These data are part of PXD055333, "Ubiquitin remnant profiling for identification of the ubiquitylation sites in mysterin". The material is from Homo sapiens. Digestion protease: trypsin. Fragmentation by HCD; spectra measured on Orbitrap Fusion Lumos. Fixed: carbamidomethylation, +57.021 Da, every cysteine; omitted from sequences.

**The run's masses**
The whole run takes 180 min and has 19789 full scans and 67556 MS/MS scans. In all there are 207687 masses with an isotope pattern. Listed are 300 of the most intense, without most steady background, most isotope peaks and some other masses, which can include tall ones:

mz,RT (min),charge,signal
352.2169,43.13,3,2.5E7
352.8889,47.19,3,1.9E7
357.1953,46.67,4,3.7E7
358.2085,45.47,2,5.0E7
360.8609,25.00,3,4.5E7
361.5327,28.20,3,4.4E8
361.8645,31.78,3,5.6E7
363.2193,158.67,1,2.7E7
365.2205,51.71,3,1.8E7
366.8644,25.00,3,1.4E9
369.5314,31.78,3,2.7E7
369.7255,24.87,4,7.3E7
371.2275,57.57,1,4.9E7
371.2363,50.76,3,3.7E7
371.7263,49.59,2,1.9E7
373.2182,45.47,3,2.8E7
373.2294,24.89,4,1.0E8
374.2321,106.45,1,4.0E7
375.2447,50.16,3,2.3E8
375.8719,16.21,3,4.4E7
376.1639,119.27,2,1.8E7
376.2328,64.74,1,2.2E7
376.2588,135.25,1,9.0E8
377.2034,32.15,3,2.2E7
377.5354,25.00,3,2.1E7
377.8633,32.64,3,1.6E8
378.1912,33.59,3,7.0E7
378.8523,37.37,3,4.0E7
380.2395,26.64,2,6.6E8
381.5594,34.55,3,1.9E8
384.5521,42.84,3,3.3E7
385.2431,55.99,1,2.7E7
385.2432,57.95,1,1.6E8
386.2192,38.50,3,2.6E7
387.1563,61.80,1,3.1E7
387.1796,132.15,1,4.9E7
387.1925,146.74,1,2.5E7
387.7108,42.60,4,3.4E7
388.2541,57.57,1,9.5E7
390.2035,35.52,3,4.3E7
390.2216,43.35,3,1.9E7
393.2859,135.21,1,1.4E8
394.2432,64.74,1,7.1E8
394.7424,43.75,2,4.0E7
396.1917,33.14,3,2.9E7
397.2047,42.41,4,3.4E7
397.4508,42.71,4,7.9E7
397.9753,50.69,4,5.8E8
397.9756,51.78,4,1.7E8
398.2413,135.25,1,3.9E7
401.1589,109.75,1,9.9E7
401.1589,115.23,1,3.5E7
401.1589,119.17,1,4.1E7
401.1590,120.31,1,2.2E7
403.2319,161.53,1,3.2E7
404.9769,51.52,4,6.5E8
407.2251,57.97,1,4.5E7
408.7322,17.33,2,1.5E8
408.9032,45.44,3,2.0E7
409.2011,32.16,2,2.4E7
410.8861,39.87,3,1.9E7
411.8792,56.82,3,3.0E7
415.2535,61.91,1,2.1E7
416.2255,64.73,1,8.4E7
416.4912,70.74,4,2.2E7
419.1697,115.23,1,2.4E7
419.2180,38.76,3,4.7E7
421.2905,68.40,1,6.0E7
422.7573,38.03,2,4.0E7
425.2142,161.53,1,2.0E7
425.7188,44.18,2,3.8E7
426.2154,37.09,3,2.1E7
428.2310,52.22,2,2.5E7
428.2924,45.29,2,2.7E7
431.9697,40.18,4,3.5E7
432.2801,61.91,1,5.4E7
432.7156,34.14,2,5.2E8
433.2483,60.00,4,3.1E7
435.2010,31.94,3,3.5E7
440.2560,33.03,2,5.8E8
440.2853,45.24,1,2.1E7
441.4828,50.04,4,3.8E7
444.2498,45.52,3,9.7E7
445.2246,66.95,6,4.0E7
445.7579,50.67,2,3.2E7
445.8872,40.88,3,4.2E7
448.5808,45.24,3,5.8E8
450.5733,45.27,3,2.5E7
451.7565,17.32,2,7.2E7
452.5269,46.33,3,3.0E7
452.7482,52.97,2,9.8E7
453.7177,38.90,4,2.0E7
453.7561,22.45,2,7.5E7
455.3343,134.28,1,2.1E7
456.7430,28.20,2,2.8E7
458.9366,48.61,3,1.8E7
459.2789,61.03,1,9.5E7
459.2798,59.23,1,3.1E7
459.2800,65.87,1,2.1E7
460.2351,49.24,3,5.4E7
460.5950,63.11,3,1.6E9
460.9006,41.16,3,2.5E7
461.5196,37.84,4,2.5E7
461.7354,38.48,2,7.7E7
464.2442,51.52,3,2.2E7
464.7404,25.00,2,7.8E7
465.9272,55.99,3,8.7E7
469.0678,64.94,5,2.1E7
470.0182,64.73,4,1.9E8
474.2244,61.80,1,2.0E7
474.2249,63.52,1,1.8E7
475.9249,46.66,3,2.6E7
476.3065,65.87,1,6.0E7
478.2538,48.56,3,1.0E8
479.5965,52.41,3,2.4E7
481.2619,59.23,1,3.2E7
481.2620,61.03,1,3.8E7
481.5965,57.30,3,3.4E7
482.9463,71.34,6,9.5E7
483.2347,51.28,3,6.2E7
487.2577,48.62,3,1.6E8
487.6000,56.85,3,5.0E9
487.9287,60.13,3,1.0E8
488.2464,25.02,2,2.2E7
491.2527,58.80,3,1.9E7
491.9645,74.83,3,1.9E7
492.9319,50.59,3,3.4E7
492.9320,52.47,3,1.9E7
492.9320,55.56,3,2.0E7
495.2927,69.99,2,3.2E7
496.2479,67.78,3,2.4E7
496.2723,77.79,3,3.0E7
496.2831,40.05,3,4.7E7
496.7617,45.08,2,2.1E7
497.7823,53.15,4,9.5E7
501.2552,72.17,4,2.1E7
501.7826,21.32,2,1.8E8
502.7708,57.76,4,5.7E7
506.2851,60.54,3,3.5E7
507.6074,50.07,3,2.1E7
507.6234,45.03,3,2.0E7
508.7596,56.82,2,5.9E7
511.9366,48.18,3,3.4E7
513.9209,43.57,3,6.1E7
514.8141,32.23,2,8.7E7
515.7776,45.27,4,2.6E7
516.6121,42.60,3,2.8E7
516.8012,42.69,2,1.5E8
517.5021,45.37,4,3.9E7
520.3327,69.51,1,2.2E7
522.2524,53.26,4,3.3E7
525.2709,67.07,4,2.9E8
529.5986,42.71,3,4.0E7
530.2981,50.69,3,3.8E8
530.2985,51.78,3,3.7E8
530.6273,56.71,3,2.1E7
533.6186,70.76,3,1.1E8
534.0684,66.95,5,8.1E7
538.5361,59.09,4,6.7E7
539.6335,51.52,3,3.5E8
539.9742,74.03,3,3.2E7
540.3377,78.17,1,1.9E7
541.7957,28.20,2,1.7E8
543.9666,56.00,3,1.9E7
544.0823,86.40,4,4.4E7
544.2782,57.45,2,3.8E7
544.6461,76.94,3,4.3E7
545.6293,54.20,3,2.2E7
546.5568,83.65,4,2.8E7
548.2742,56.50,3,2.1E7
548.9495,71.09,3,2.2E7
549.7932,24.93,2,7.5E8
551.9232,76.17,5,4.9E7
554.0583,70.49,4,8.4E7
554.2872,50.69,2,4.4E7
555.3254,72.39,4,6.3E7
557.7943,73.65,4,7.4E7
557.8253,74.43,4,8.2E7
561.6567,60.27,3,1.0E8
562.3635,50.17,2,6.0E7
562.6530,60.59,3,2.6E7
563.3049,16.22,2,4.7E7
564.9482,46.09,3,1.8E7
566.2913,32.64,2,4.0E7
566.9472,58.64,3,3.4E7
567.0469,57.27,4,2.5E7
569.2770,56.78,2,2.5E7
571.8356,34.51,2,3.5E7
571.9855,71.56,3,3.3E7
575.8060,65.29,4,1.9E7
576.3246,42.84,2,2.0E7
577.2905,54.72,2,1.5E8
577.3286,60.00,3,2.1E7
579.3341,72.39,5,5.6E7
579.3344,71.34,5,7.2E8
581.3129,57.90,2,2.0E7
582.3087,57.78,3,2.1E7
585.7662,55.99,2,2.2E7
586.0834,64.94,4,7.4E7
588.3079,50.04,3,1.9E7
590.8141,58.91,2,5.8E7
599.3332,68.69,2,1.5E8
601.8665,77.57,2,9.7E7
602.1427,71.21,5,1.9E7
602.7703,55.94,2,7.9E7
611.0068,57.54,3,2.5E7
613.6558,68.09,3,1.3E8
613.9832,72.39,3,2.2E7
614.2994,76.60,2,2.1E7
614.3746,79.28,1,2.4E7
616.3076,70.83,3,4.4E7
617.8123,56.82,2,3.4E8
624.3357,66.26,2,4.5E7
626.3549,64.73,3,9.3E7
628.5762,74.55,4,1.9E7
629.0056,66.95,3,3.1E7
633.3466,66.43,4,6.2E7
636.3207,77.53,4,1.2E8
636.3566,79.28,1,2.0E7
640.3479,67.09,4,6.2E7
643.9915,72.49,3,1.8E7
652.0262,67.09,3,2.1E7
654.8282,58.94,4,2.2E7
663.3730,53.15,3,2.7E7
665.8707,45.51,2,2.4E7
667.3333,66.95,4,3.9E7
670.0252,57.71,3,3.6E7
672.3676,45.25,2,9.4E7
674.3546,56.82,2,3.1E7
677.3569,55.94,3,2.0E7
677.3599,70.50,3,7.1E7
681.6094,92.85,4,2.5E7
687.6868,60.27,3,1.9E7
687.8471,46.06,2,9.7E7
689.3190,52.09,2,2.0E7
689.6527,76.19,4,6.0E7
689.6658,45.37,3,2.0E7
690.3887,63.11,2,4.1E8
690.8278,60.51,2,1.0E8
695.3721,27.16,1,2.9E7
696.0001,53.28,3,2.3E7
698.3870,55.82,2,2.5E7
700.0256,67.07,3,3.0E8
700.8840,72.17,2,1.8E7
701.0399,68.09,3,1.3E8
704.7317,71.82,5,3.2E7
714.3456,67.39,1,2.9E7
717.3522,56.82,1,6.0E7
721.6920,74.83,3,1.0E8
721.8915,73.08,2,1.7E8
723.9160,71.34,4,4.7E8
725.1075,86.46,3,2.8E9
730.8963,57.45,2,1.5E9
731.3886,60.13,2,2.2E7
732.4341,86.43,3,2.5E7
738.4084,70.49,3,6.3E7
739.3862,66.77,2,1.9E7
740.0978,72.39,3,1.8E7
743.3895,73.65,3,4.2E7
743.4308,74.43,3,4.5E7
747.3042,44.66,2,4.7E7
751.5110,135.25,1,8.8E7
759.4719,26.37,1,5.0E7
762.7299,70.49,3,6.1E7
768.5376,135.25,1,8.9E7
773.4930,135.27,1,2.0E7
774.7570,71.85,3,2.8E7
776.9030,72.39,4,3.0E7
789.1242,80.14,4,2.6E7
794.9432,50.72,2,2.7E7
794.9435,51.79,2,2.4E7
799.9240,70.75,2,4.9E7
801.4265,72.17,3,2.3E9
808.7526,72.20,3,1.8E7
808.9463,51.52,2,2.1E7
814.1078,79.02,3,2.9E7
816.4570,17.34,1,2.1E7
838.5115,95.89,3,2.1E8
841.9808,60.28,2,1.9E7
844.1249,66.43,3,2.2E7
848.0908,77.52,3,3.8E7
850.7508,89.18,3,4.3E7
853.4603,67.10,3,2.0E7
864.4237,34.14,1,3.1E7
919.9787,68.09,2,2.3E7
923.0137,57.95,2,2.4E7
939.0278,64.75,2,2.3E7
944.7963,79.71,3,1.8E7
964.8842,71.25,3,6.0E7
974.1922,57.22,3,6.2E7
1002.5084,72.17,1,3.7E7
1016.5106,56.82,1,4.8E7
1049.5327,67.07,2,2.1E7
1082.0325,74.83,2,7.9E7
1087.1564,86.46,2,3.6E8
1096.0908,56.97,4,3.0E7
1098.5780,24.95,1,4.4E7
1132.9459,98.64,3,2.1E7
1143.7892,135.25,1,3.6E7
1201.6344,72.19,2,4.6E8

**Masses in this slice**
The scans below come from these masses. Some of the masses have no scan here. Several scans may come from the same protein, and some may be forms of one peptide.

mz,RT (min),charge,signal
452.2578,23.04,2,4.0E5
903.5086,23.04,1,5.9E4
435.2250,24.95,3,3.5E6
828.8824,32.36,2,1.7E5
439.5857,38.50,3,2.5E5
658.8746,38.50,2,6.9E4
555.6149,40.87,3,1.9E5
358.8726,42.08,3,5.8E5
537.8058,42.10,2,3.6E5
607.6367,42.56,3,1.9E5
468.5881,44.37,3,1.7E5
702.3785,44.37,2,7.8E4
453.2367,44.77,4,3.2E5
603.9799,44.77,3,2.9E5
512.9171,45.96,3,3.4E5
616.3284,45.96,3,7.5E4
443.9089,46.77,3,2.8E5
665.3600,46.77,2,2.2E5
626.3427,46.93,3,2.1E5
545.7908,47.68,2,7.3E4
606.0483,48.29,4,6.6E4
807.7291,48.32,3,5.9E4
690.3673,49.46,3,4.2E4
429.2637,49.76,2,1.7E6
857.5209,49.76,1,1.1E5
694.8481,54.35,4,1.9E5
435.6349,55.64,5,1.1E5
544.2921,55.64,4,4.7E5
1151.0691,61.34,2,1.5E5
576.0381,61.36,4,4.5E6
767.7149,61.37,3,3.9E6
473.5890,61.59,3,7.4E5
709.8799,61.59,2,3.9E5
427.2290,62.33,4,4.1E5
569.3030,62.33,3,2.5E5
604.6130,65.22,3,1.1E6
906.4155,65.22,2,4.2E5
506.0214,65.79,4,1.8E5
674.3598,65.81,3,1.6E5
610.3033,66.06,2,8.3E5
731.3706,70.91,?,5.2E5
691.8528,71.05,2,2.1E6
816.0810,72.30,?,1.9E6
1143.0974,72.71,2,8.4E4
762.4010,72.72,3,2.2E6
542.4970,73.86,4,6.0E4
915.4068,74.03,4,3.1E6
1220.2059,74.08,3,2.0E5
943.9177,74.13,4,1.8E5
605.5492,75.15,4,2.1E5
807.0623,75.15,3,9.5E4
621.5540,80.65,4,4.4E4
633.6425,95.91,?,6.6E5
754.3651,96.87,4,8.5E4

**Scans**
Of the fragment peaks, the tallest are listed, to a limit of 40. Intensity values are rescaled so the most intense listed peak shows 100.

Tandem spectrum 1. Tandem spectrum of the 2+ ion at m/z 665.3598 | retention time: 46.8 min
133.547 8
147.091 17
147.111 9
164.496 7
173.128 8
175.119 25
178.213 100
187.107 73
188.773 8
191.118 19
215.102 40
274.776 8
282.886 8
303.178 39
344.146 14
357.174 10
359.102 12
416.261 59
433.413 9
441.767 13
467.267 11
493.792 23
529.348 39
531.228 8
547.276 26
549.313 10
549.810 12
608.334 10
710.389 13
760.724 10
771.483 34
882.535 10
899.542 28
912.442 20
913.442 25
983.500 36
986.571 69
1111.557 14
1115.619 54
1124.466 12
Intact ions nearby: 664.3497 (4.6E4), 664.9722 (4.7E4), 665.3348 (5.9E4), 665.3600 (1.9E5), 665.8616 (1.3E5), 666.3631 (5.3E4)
Peptide matches:
* DVESQK(gg)ILQR - 99%
Protein: Protein LSM12 (LSM12, Q3MHD2)
Ion assignments:
175.119	y1
187.107	a2
215.102	b2
303.178	y2
344.146	b3
416.261	y3
493.792	y7^2+
529.348	y4
549.313	y8-18^2+
549.810	y8-18^2+ isotope
771.483	y5
899.542	y6
986.571	y7
1115.619	y8

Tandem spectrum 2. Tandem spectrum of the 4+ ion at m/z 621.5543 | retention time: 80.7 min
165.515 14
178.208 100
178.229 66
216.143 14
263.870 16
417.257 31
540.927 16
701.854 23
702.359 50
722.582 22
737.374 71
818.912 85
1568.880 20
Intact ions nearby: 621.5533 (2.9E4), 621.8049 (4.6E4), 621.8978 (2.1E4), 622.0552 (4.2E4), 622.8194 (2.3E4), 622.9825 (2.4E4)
Peptide matches:
* YEAPWTVYAMNWSVRPDK(gg)R - 60%
Protein: DDB1- and CUL4-associated factor 7 (DCAF7, P61962), if the peptide is right
Ion assignments:
417.257	y2
701.854	y10^2+
737.374	y11^2+
818.912	y12^2+

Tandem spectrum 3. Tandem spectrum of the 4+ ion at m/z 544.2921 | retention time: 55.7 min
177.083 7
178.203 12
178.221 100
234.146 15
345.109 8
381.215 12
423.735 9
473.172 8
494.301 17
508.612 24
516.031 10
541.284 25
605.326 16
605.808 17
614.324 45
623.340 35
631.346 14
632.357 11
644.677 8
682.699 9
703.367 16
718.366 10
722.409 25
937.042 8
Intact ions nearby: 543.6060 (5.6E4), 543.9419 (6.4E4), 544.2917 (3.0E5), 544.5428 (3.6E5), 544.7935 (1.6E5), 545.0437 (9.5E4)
Peptide matches:
* KPSASERLPDEK(gg)VELFSK - 90%
Protein: Pericentriolar material 1 protein (PCM1, Q15154)
Ion assignments:
234.146	y2
381.215	y3
494.301	y4
541.284	b10^2+
605.326	y5-18
605.808	b11^2+
623.340	y5
682.699	y17^3+
718.366	b12-17^2+
722.409	y6

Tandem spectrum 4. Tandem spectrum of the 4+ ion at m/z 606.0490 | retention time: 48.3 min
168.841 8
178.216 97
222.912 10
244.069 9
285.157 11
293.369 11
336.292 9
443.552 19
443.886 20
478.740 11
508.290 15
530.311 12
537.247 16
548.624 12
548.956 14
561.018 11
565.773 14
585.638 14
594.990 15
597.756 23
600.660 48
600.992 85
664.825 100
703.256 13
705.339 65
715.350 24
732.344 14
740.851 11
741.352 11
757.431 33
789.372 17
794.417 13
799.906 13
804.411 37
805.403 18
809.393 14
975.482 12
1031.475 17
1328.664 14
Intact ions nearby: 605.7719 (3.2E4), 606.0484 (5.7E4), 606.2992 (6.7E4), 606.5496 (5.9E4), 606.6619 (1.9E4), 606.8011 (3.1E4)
Peptide matches:
* K(gg)YMPAVTSTPTVNQHETSTSK - 90%
Protein: Pericentriolar material 1 protein (PCM1, Q15154)
Ion assignments:
443.552	y12^3+
443.886	y12^3+ isotope
537.247	b3
565.773	y10^2+
664.825	y12^2+
705.339	b5
715.350	y13^2+
789.372	y7
804.411	b6
809.393	y15^2+
1031.475	y9

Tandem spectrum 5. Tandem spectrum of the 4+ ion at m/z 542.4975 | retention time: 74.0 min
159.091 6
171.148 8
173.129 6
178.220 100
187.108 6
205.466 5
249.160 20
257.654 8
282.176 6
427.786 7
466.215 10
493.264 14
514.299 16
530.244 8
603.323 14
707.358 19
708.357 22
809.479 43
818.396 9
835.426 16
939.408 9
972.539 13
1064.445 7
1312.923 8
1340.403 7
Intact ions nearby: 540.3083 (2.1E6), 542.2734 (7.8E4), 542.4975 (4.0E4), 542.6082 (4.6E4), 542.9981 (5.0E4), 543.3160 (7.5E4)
Peptide matches:
* FERPMDYYEDLK(gg)MGMK - 60%
Protein: Nectin-3 (NECTIN3, Q9NQS3), if the peptide is right
Ion assignments:
466.215	y4
708.357	y5
939.408	b7

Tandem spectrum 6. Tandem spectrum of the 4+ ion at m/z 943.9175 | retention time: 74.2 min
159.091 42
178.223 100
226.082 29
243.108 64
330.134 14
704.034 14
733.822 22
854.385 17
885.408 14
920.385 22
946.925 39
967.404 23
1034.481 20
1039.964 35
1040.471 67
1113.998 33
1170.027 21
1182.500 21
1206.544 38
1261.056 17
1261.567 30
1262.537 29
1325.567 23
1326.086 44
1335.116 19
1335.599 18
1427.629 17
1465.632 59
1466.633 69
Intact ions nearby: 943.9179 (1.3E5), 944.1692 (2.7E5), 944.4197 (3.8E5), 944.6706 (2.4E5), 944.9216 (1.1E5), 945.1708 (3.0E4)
Peptide matches:
* NQSQGYNQWQQGQFWGQK(gg)PWSQHYHQGYY - 90%
Protein: Heterogeneous nuclear ribonucleoprotein U (HNRNPU, Q00839)
Ion assignments:
159.091	Imm-W
226.082	b2-17
243.108	b2
854.385	y12^2+
920.385	b8
946.925	y14^2+
967.404	y7
1039.964	y15^2+
1040.471	y15^2+ isotope
1182.500	y9
1261.056	y19-18^2+
1261.567	y19-18^2+ isotope
1465.632	y11
1466.633	y11 isotope

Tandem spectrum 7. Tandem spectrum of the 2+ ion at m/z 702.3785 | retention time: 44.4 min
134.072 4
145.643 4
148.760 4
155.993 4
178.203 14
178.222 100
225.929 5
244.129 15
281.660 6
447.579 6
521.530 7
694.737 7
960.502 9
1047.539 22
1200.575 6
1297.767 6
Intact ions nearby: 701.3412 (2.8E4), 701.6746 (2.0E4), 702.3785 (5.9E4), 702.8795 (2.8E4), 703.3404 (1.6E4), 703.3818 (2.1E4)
Peptide matches:
* SGVISGGASDLK(gg)AK - 55%
* SGVISGGASDLKAK(gg) - 5%
These differ only in where the modification sits.
Protein: Structural maintenance of chromosomes protein 1A (SMC1A, Q14683), if the peptide is right
Ion assignments (top candidate):
244.129	b3
960.502	y9
1047.539	y10

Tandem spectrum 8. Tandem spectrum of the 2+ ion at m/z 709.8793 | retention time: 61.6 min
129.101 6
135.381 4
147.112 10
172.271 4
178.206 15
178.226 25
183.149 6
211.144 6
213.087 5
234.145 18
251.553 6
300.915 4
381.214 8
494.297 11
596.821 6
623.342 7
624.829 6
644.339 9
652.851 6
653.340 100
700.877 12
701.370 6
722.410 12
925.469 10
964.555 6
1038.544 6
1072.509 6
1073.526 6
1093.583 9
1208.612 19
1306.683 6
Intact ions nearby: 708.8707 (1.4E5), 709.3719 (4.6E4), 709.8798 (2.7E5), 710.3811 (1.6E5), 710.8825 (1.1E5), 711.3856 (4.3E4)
Against scan 3, this peptide measures about 755.40 Da lighter. Recurring here: scan 3's y2, y3, y4, y5 and y6.
Peptide matches:
* LPDEK(gg)VELFSK - 99%
Protein: Pericentriolar material 1 protein (PCM1, Q15154)
Ion assignments:
129.101	y1-18
147.112	y1
183.149	a2
211.144	b2
213.087	internal PD
234.145	y2
381.214	y3
494.297	y4
623.342	y5
644.339	y10-18^2+
653.340	y10^2+
700.877	prec-18^2+
701.370	prec-17^2+
722.410	y6
925.469	b7
964.555	y7
1038.544	b8
1093.583	y8
1208.612	y9

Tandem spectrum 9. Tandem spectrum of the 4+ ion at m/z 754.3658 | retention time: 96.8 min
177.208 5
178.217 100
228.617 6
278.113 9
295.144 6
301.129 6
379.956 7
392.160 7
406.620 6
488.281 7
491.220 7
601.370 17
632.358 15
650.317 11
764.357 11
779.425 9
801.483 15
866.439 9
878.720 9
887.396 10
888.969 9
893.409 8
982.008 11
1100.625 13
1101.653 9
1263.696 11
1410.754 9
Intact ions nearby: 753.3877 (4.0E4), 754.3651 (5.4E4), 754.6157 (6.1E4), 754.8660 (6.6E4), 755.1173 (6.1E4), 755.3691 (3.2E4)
Peptide matches:
* KYGETANECGEAFFFYGK(gg)SLLELAR - 90%
Protein: Nuclear autoantigenic sperm protein (NASP, P49321)
Ion assignments:
488.281	y4
601.370	y5
632.358	y10^2+
650.317	b6
764.357	b7
779.425	y12^2+
801.483	y7
893.409	b8
1100.625	y9
1263.696	y10
1410.754	y11

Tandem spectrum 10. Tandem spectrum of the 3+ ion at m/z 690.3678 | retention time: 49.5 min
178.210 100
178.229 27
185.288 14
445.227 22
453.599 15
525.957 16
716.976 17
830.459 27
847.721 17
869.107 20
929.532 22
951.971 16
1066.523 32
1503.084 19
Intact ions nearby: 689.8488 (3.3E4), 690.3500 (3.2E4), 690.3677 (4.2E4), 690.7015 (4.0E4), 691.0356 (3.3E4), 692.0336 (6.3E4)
Peptide matches:
* GGQEK(gg)QGEVIVSIEEKPK - 60%
Protein: Nuclear autoantigenic sperm protein (NASP, P49321), if the peptide is right
Ion assignments:
830.459	y7
929.532	y8

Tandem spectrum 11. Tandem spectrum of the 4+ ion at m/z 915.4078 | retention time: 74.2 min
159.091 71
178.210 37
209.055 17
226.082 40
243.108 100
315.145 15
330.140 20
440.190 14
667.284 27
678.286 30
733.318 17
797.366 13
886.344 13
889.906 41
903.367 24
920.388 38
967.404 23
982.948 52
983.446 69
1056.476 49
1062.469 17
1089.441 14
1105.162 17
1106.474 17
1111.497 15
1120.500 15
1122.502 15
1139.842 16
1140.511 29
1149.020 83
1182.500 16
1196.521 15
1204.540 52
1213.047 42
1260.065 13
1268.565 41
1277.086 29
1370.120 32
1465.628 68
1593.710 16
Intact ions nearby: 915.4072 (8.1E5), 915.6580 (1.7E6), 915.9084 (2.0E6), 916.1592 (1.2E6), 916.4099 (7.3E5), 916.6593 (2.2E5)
Against scan 6, this peptide measures about 114.04 Da lighter. The peaks in common include that scan's b2, b8, y7, y9 and y11. Shifted by that mass, divided by the ion's charge: scan 6's y12^2+ to 797.366, y14^2+ to 889.906, y15^2+ to 982.948.
Peptide matches:
* NQSQGYNQWQQGQFWGQKPWSQHYHQGYY - 99%
Protein: Heterogeneous nuclear ribonucleoprotein U (HNRNPU, Q00839)
Ion assignments:
159.091	Imm-W
226.082	b2-17
243.108	b2
315.145	internal QW
330.140	b3
440.190	b4-18
667.284	y5
678.286	b6
733.318	y11^2+
797.366	y12^2+
889.906	y14^2+
903.367	b8-17
920.388	b8
967.404	y7
982.948	y15^2+
983.446	y15^2+ isotope
1056.476	y16^2+
1089.441	b9-17
1106.474	b9
1111.497	y17-18^2+
1120.500	y17^2+
1140.511	y18-17^2+
1149.020	y18^2+
1182.500	y9
1204.540	y19-17^2+
1213.047	y19^2+
1268.565	y20-17^2+
1277.086	y20^2+
1370.120	y21^2+
1465.628	y11
1593.710	y12

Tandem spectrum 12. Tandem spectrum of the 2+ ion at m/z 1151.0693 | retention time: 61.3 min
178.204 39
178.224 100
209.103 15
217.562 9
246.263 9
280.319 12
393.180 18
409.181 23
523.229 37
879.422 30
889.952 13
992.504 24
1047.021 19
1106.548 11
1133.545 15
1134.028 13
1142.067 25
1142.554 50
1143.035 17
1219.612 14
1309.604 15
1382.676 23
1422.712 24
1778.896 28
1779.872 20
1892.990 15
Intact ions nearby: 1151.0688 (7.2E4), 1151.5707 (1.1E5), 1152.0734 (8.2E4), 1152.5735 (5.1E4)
Peptide matches:
* HAAENPGK(gg)YNILGTNTIMDK - 90%
Protein: Heterogeneous nuclear ribonucleoprotein U (HNRNPU, Q00839)
Ion assignments:
209.103	b2
393.180	y3
409.181	b4
523.229	b5
879.422	y8
889.952	y15^2+
992.504	y9
1047.021	y18^2+
1142.067	prec-18^2+
1142.554	prec-17^2+
1219.612	y11
1309.604	b11
1382.676	y12
1422.712	b12
1778.896	y15
1892.990	y16

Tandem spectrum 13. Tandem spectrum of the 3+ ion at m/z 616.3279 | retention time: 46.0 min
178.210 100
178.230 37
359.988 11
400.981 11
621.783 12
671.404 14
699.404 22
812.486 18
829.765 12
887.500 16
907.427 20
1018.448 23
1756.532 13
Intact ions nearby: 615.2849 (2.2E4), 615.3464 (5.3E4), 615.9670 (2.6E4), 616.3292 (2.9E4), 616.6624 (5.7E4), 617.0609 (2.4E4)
Peptide matches:
* KIEATGVIQSCAK(gg)EAK - 55%
Protein: Pericentriolar material 1 protein (PCM1, Q15154), if the peptide is right
Ion assignments:
671.404	a7
699.404	b7
812.486	b8
907.427	y7
1018.448	y8-17

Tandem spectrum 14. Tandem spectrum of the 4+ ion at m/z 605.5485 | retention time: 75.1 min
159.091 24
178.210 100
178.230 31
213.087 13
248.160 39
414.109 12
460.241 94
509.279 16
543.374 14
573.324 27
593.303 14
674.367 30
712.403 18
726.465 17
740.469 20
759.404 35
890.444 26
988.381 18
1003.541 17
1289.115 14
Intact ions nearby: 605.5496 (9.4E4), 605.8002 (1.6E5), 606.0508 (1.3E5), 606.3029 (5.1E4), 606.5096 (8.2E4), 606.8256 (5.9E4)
Peptide matches:
* NTFDHPYPTTK(gg)LMWIPDTK - 90%
Protein: DDB1- and CUL4-associated factor 7 (DCAF7, P61962)
Ion assignments:
159.091	Imm-W
213.087	internal PD
248.160	y2
460.241	y4
573.324	y5
759.404	y6
890.444	y7

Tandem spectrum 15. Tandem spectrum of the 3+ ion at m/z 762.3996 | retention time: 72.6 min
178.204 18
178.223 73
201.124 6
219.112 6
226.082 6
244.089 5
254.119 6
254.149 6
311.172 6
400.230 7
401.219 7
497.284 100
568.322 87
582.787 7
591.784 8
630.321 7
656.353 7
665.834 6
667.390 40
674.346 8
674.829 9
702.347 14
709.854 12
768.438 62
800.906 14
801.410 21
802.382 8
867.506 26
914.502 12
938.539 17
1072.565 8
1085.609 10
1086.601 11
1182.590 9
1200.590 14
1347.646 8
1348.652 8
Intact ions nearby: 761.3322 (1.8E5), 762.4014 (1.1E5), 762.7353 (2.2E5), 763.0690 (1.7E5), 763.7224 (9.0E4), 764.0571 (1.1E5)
Peptide matches:
* EAAGK(gg)SSGPTSLFAVTVAPPGAR - 90%
Protein: Heterogeneous nuclear ribonucleoprotein U (HNRNPU, Q00839)
Ion assignments:
201.124	internal SL
219.112	internal FA
400.230	y4
497.284	y5
568.322	y6
591.784	b12-18^2+
667.390	y7
709.854	b14^2+
768.438	y8
800.906	b16-18^2+
801.410	b16-18^2+ isotope
802.382	b8
867.506	y9
938.539	y10
1085.609	y11
1182.590	b12-18
1200.590	b12
1347.646	b13
1348.652	b13 isotope

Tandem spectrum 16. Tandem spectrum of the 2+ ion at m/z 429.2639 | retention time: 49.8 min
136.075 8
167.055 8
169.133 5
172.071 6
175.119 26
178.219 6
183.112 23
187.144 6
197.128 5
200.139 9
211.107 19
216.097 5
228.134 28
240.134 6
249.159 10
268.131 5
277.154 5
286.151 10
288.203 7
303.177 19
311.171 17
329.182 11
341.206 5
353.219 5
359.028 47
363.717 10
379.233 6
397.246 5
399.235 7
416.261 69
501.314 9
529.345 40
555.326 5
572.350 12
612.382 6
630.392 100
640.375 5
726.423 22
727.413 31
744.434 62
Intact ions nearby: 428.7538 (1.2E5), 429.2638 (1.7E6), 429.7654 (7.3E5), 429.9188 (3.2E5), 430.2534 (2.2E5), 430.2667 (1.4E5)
Peptide matches:
* LNTLLQR - 95%
Protein: Heterogeneous nuclear ribonucleoprotein U (HNRNPU, Q00839) (or a close relative)
Ion assignments:
175.119	y1
200.139	a2
211.107	b2-17
216.097	internal NT
228.134	b2
286.151	y2-17
303.177	y2
311.171	b3-18
329.182	b3
363.717	y6-18^2+
399.235	y3-17
416.261	y3
529.345	y4
612.382	y5-18
630.392	y5
726.423	y6-18
727.413	y6-17
744.434	y6

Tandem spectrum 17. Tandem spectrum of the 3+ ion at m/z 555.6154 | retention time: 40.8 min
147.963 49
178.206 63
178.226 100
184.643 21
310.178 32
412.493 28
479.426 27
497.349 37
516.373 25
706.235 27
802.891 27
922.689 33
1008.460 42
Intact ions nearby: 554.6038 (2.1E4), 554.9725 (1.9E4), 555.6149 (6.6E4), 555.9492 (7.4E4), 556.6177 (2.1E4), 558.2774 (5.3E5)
Peptide matches:
* KAVVVCPK(gg)DEDYK - 90%
Protein: Heterogeneous nuclear ribonucleoprotein U (HNRNPU, Q00839)
Ion assignments:
310.178	y2
497.349	b5
1008.460	y7

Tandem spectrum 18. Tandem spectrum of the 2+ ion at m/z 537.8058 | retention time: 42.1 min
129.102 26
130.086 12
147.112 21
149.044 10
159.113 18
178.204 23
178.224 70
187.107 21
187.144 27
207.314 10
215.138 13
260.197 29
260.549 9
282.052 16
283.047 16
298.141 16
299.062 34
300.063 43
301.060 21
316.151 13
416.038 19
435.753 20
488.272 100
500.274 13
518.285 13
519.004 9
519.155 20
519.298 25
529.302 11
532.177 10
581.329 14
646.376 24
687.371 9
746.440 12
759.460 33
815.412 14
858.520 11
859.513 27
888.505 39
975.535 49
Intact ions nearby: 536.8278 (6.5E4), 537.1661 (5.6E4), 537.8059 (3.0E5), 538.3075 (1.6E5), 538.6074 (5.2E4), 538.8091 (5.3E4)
Peptide matches:
* VSELKEELK - 99%
Protein: Heterogeneous nuclear ribonucleoprotein U (HNRNPU, Q00839)
Ion assignments:
129.102	y1-18
130.086	y1-17
147.112	y1
159.113	a2
187.107	b2
260.197	y2
298.141	b3-18
316.151	b3
435.753	y7-18^2+
488.272	y8^2+
500.274	y4-18
518.285	y4
646.376	y5
759.460	y6
815.412	b7
888.505	y7
975.535	y8

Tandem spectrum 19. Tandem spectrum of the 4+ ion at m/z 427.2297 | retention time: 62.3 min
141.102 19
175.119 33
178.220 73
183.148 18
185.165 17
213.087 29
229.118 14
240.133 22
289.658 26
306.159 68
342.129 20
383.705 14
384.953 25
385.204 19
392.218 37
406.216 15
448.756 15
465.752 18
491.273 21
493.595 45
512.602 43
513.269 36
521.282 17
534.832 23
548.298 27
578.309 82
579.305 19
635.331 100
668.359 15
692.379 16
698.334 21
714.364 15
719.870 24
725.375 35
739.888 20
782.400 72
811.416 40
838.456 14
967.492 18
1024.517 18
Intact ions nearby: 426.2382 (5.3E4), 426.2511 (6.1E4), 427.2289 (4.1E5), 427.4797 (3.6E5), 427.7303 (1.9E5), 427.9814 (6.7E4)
Peptide matches:
* LPDEKVELFSK(gg)MR - 99%
Protein: Pericentriolar material 1 protein (PCM1, Q15154)
Ion assignments:
175.119	y1
183.148	a2
306.159	y2
342.129	internal PDE
406.216	b7^2+
548.298	y3
635.331	y4
698.334	internal PDEKVE
782.400	y5
811.416	b7
1024.517	y7

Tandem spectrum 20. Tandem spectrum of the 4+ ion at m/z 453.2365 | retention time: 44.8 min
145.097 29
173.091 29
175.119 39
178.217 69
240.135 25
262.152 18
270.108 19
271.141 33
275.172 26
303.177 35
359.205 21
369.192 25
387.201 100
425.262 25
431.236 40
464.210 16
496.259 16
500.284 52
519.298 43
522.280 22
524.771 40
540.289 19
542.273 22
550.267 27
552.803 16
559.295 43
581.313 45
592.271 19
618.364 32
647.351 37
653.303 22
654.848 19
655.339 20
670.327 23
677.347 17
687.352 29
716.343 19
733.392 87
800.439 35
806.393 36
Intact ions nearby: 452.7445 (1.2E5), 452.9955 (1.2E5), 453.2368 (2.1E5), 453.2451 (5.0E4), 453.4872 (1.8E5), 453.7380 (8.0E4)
Peptide matches:
* EKFYEAK(gg)LQQQQR - 95%
Protein: Pericentriolar material 1 protein (PCM1, Q15154)
Ion assignments:
175.119	y1
240.135	b2-18
303.177	y2
387.201	b3-18
431.236	y3
542.273	y4-17
550.267	b4-18
559.295	y4
670.327	y5-17
687.352	y5
800.439	y6

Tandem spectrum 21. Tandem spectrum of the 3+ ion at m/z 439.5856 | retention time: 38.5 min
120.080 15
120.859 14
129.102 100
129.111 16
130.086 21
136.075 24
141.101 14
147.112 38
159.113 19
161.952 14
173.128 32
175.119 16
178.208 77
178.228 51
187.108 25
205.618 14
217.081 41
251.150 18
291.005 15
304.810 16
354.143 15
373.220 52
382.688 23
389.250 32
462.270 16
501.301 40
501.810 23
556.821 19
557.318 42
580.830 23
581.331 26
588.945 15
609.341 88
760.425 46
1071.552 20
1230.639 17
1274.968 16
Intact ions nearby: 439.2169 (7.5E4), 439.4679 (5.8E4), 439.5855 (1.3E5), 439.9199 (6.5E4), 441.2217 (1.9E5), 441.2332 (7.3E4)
Compared with scan 18, the neutral mass is about 242.14 Da heavier. Shared peaks include scan 18's b2 and y1. Shifted by that mass, divided by the ion's charge: scan 18's y4 to 760.425 (y5 here), y8^2+ to 609.341 (y9^2+ here).
Peptide matches:
* VSELKEELK(gg)K - 99%
Protein: Heterogeneous nuclear ribonucleoprotein U (HNRNPU, Q00839)
Ion assignments:
129.102	y1-18
130.086	y1-17
147.112	y1
159.113	a2
187.108	b2
389.250	y2
501.301	y7^2+
556.821	y8-18^2+
557.318	y8-17^2+
609.341	y9^2+
760.425	y5

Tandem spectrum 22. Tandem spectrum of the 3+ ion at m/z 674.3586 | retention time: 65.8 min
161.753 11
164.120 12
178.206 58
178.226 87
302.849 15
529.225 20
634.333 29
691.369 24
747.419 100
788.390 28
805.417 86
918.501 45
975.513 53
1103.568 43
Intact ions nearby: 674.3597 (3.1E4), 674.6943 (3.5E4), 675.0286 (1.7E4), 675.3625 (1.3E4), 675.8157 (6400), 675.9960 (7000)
Peptide matches:
* KPFNFLPMQINTNK(gg)SK - 90%
Protein: Pericentriolar material 1 protein (PCM1, Q15154)
Ion assignments:
634.333	b5
691.369	y5
747.419	b6
788.390	y6-17
805.417	y6
918.501	y7
975.513	b8
1103.568	b9

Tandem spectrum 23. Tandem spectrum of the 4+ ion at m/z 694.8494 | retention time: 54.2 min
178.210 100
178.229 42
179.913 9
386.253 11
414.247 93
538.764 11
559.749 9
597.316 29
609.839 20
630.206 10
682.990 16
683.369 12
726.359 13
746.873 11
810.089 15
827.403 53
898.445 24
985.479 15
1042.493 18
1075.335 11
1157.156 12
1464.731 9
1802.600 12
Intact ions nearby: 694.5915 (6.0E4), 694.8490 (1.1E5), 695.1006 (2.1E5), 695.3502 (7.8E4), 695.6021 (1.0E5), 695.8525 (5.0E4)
Peptide matches: no peptide assigned

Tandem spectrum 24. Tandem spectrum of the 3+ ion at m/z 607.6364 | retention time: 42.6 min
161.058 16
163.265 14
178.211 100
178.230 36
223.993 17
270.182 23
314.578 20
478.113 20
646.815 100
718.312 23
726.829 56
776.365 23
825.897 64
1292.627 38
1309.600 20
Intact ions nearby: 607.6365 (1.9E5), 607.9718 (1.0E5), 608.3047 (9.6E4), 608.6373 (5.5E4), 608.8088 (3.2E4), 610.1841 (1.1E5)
Peptide matches:
* AVVVCPK(gg)DEDYKQR - 70%
* AVVVCPKDEDYK(gg)QR - 20%
These differ only in where the modification sits.
Protein: Heterogeneous nuclear ribonucleoprotein U (HNRNPU, Q00839)
Ion assignments (top candidate):
270.182	b3
646.815	y9^2+
718.312	y10-17^2+
726.829	y10^2+
776.365	y11^2+
825.897	y12^2+
1292.627	y9

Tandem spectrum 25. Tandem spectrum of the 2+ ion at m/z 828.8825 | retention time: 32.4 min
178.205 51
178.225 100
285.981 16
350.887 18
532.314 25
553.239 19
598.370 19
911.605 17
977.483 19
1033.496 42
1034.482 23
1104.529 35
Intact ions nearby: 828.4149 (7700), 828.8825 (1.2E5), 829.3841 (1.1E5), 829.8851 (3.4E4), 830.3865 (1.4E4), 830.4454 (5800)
Peptide matches:
* (pyro)-QGQQQAGGDGK(gg)TEQK - 55%
* (pyro)-QGQQQAGGDGKTEQK(gg) - 5%
These differ only in where the modification sits.
Protein: a variant or close relative of Heterogeneous nuclear ribonucleoprotein U (HNRNPU, Q00839), if the peptide is right
Ion assignments (top candidate):
553.239	b5
1033.496	y9
1104.529	y10

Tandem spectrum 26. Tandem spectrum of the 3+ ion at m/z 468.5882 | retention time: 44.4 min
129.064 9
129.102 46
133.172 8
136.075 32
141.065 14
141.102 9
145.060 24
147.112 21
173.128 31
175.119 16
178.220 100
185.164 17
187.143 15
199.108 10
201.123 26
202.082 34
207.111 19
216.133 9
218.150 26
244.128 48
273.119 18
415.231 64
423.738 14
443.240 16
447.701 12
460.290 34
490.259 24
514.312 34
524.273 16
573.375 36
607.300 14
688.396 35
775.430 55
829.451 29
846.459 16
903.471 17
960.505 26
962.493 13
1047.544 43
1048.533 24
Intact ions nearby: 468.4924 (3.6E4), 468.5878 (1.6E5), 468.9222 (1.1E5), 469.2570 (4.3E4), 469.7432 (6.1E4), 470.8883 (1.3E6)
Peptide matches:
* SGVISGGASDLK(gg)AK - 99%
Protein: Structural maintenance of chromosomes protein 1A (SMC1A, Q14683)
Ion assignments:
129.064	internal GA
129.102	y1-18
145.060	b2
147.112	y1
201.123	y2-17
202.082	internal SGG
216.133	a3
218.150	y2
244.128	b3
273.119	internal SGGA
423.738	y7^2+
443.240	y8-18^2+
460.290	y3
524.273	y10^2+
573.375	y4
688.396	y5
775.430	y6
846.459	y7
960.505	y9
1047.544	y10

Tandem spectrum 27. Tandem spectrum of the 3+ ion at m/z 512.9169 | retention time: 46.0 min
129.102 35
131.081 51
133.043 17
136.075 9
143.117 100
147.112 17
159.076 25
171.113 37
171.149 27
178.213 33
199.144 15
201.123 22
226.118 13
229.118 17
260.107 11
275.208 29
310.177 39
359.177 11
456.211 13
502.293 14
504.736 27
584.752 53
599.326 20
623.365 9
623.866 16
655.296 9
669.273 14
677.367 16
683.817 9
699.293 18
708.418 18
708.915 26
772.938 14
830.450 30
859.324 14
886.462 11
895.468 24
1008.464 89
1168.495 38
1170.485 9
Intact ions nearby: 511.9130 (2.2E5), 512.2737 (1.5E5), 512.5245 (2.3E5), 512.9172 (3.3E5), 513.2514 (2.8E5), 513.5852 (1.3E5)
Peptide matches:
* AVVVCPK(gg)DEDYK - 99%
Protein: Heterogeneous nuclear ribonucleoprotein U (HNRNPU, Q00839)
Ion assignments:
129.102	y1-18
133.043	Imm-C(cam)
136.075	Imm-Y
143.117	a2
147.112	y1
171.113	b2
171.149	internal VV-28
199.144	internal VV
260.107	internal VC
310.177	y2
359.177	internal VVC
456.211	y6^2+
504.736	y7^2+
584.752	y8^2+
669.273	y5
683.817	y10^2+
699.293	internal PK(gg)DED
1008.464	y7
1168.495	y8

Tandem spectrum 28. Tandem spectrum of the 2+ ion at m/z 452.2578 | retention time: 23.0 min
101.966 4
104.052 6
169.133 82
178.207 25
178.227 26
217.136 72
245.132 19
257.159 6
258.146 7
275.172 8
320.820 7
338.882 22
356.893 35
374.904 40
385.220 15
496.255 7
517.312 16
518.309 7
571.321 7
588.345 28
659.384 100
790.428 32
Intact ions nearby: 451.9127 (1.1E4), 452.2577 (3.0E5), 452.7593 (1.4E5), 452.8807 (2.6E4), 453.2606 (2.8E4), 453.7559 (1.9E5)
Peptide matches:
* LMAAK(gg)QK - 99%
Protein: Pericentriolar material 1 protein (PCM1, Q15154)
Ion assignments:
104.052	Imm-M
217.136	a2
245.132	b2
257.159	y2-18
258.146	y2-17
275.172	y2
385.220	internal AAK(gg)
517.312	y3
571.321	y4-17
588.345	y4
659.384	y5
790.428	y6

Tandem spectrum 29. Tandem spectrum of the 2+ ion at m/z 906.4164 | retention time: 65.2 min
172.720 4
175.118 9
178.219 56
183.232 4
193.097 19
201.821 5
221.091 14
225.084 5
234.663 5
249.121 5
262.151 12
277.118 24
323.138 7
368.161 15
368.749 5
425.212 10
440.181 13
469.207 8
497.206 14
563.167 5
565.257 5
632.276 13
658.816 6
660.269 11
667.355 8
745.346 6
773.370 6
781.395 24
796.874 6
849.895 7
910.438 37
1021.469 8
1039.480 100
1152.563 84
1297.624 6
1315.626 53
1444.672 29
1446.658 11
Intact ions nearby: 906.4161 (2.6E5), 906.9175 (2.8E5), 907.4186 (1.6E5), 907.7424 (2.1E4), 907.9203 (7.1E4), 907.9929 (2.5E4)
Peptide matches:
* GYFEYIEENK(gg)YSR - 99%
Protein: Heterogeneous nuclear ribonucleoprotein U (HNRNPU, Q00839)
Ion assignments:
175.118	y1
193.097	a2
221.091	b2
249.121	internal FE-28
262.151	y2
277.118	internal FE
368.161	b3
425.212	y3
440.181	internal YFE
469.207	a4
497.206	b4
632.276	a5
660.269	b5
667.355	y4
781.395	y5
910.438	y6
1021.469	y7-18
1039.480	y7
1152.563	y8
1297.624	y9-18
1315.626	y9
1444.672	y10

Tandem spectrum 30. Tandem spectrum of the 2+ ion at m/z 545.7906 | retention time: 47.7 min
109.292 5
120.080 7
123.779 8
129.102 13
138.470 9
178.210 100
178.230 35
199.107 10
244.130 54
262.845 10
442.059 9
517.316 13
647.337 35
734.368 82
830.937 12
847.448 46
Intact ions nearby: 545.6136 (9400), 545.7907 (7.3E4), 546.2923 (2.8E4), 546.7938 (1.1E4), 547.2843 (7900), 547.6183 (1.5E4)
Compared with scan 26, this peptide measures about 313.18 Da lighter. Recurring here: that scan's b3. Shifted by that mass: that scan's y9 to 647.337 (y7 here), y10 to 734.368 (y8 here).
Peptide matches:
* SGVISGGASDLK - 90%
Protein: Structural maintenance of chromosomes protein 1A (SMC1A, Q14683)
Ion assignments:
129.102	y1-18
244.130	b3
647.337	y7
734.368	y8
847.448	y9

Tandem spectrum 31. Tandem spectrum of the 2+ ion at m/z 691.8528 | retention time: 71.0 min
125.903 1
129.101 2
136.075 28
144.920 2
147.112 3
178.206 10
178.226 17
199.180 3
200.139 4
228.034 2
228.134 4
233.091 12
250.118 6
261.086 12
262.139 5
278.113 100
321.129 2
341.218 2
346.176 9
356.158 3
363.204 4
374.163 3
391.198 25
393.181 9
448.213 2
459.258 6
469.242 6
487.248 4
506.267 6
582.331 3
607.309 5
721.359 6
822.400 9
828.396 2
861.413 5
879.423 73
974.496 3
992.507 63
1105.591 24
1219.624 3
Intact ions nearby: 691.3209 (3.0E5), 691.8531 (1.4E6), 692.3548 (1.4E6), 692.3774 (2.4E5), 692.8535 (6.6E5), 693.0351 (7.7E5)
Relative to scan 12, this peptide measures about 918.43 Da lighter. Shared peaks include scan 12's y3, y8, y9 and y11.
Peptide matches:
* YNILGTNTIMDK - 99%
Protein: Heterogeneous nuclear ribonucleoprotein U (HNRNPU, Q00839)
Ion assignments:
129.101	y1-18
136.075	Imm-Y
147.112	y1
200.139	internal NI-28
228.134	internal NI
250.118	a2
261.086	b2-17
262.139	y2
278.113	b2
341.218	internal NIL
346.176	internal TIM
363.204	a3
391.198	b3
393.181	y3
487.248	b4-17
506.267	y4
607.309	y5
721.359	y6
822.400	y7
861.413	y8-18
879.423	y8
974.496	y9-18
992.507	y9
1105.591	y10
1219.624	y11

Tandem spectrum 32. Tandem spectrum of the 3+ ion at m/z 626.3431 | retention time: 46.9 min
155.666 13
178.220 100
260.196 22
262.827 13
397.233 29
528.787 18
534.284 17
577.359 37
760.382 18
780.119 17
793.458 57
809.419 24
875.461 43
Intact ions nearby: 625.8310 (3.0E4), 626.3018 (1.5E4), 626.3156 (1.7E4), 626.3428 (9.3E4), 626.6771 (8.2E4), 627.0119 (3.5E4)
Peptide matches:
* K(gg)AEVEGKDLPEHAVLK - 40%
* KAEVEGK(gg)DLPEHAVLK - 20%
These differ only in where the modification sits.
Protein: Heterogeneous nuclear ribonucleoprotein U (HNRNPU, Q00839), if the peptide is right
Ion assignments (top candidate):
260.196	y2
397.233	y7^2+
793.458	y7
809.419	b14^2+

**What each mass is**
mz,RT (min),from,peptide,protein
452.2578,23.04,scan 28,LMAAK(gg)QK,PCM1
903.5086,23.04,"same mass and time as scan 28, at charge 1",LMAAK(gg)QK,PCM1
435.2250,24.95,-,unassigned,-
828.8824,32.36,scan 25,(pyro)-QGQQQAGGDGK(gg)TEQK (uncertain),"a variant or close relative of HNRNPU, if the peptide is right"
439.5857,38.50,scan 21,VSELKEELK(gg)K,HNRNPU
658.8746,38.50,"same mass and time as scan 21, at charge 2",VSELKEELK(gg)K,HNRNPU
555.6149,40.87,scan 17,KAVVVCPK(gg)DEDYK,HNRNPU
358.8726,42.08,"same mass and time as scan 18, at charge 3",VSELKEELK,HNRNPU
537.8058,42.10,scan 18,VSELKEELK,HNRNPU
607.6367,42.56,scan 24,AVVVCPK(gg)DEDYKQR (site uncertain),HNRNPU
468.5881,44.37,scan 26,SGVISGGASDLK(gg)AK,SMC1A
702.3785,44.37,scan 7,SGVISGGASDLK(gg)AK (uncertain),"SMC1A, if the peptide is right"
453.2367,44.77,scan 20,EKFYEAK(gg)LQQQQR,PCM1
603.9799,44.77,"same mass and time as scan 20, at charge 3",EKFYEAK(gg)LQQQQR,PCM1
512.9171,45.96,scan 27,AVVVCPK(gg)DEDYK,HNRNPU
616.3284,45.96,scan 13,KIEATGVIQSCAK(gg)EAK (uncertain),"PCM1, if the peptide is right"
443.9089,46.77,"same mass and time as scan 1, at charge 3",DVESQK(gg)ILQR,LSM12
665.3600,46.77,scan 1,DVESQK(gg)ILQR,LSM12
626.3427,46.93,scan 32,K(gg)AEVEGKDLPEHAVLK (only a guess),"HNRNPU, if the peptide is right"
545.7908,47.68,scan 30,SGVISGGASDLK,SMC1A
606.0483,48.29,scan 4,K(gg)YMPAVTSTPTVNQHETSTSK,PCM1
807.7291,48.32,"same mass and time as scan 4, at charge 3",K(gg)YMPAVTSTPTVNQHETSTSK,PCM1
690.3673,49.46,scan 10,GGQEK(gg)QGEVIVSIEEKPK (uncertain),"NASP, if the peptide is right"
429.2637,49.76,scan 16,LNTLLQR,HNRNPU (or a close relative)
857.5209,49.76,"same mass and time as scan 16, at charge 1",LNTLLQR,HNRNPU (or a close relative)
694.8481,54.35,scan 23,unassigned,-
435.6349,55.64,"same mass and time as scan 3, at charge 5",KPSASERLPDEK(gg)VELFSK,PCM1
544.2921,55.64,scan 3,KPSASERLPDEK(gg)VELFSK,PCM1
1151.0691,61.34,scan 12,HAAENPGK(gg)YNILGTNTIMDK,HNRNPU
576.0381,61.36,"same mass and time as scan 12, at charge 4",HAAENPGK(gg)YNILGTNTIMDK,HNRNPU
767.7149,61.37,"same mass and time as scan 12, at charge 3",HAAENPGK(gg)YNILGTNTIMDK,HNRNPU
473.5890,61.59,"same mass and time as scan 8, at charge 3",LPDEK(gg)VELFSK,PCM1
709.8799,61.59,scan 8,LPDEK(gg)VELFSK,PCM1
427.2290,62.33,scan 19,LPDEKVELFSK(gg)MR,PCM1
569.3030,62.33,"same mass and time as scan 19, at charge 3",LPDEKVELFSK(gg)MR,PCM1
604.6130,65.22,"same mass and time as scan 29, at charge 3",GYFEYIEENK(gg)YSR,HNRNPU
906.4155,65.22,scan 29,GYFEYIEENK(gg)YSR,HNRNPU
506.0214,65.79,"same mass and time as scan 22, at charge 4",KPFNFLPMQINTNK(gg)SK,PCM1
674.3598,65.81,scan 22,KPFNFLPMQINTNK(gg)SK,PCM1
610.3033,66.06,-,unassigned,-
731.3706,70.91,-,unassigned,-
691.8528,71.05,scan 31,YNILGTNTIMDK,HNRNPU
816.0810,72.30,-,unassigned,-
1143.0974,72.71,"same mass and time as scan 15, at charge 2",EAAGK(gg)SSGPTSLFAVTVAPPGAR,HNRNPU
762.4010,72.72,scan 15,EAAGK(gg)SSGPTSLFAVTVAPPGAR,HNRNPU
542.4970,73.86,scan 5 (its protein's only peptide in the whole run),FERPMDYYEDLK(gg)MGMK (uncertain),"NECTIN3, if the peptide is right (rests on one peptide)"
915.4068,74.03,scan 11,NQSQGYNQWQQGQFWGQKPWSQHYHQGYY,HNRNPU
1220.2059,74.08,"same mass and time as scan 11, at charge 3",NQSQGYNQWQQGQFWGQKPWSQHYHQGYY,HNRNPU
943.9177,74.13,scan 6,NQSQGYNQWQQGQFWGQK(gg)PWSQHYHQGYY,HNRNPU
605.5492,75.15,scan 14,NTFDHPYPTTK(gg)LMWIPDTK,DCAF7
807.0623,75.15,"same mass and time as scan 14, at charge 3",NTFDHPYPTTK(gg)LMWIPDTK,DCAF7
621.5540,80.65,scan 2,YEAPWTVYAMNWSVRPDK(gg)R (uncertain),"DCAF7, if the peptide is right"
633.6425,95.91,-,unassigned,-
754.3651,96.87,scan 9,KYGETANECGEAFFFYGK(gg)SLLELAR,NASP

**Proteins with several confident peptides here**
- Scans 3, 4, 8, 19, 20, 22 and 28: 7 peptides of Pericentriolar material 1 protein (PCM1, Q15154). These scans cover residues 139-154, 382-401, 662-668, 732-744 and 787-807 of its 2024 residues. Scan 13 may belong here too.
- Scans 6, 11, 12, 15, 16, 17, 18, 21, 24, 27, 29 and 31: 11 peptides of Heterogeneous nuclear ribonucleoprotein U (HNRNPU, Q00839). These scans cover residues 13-22, 182-204, 256-268, 517-536, 552-558, 602-616 and 797-825 of its 825 residues. 1 of the peptides could also come from a close relative. Scans 25 and 32 may belong here too.
- Scans 26 and 30: 2 peptides of Structural maintenance of chromosomes protein 1A (SMC1A, Q14683). These scans cover residues 649-662 of its 1233 residues. Scan 7 may belong here too.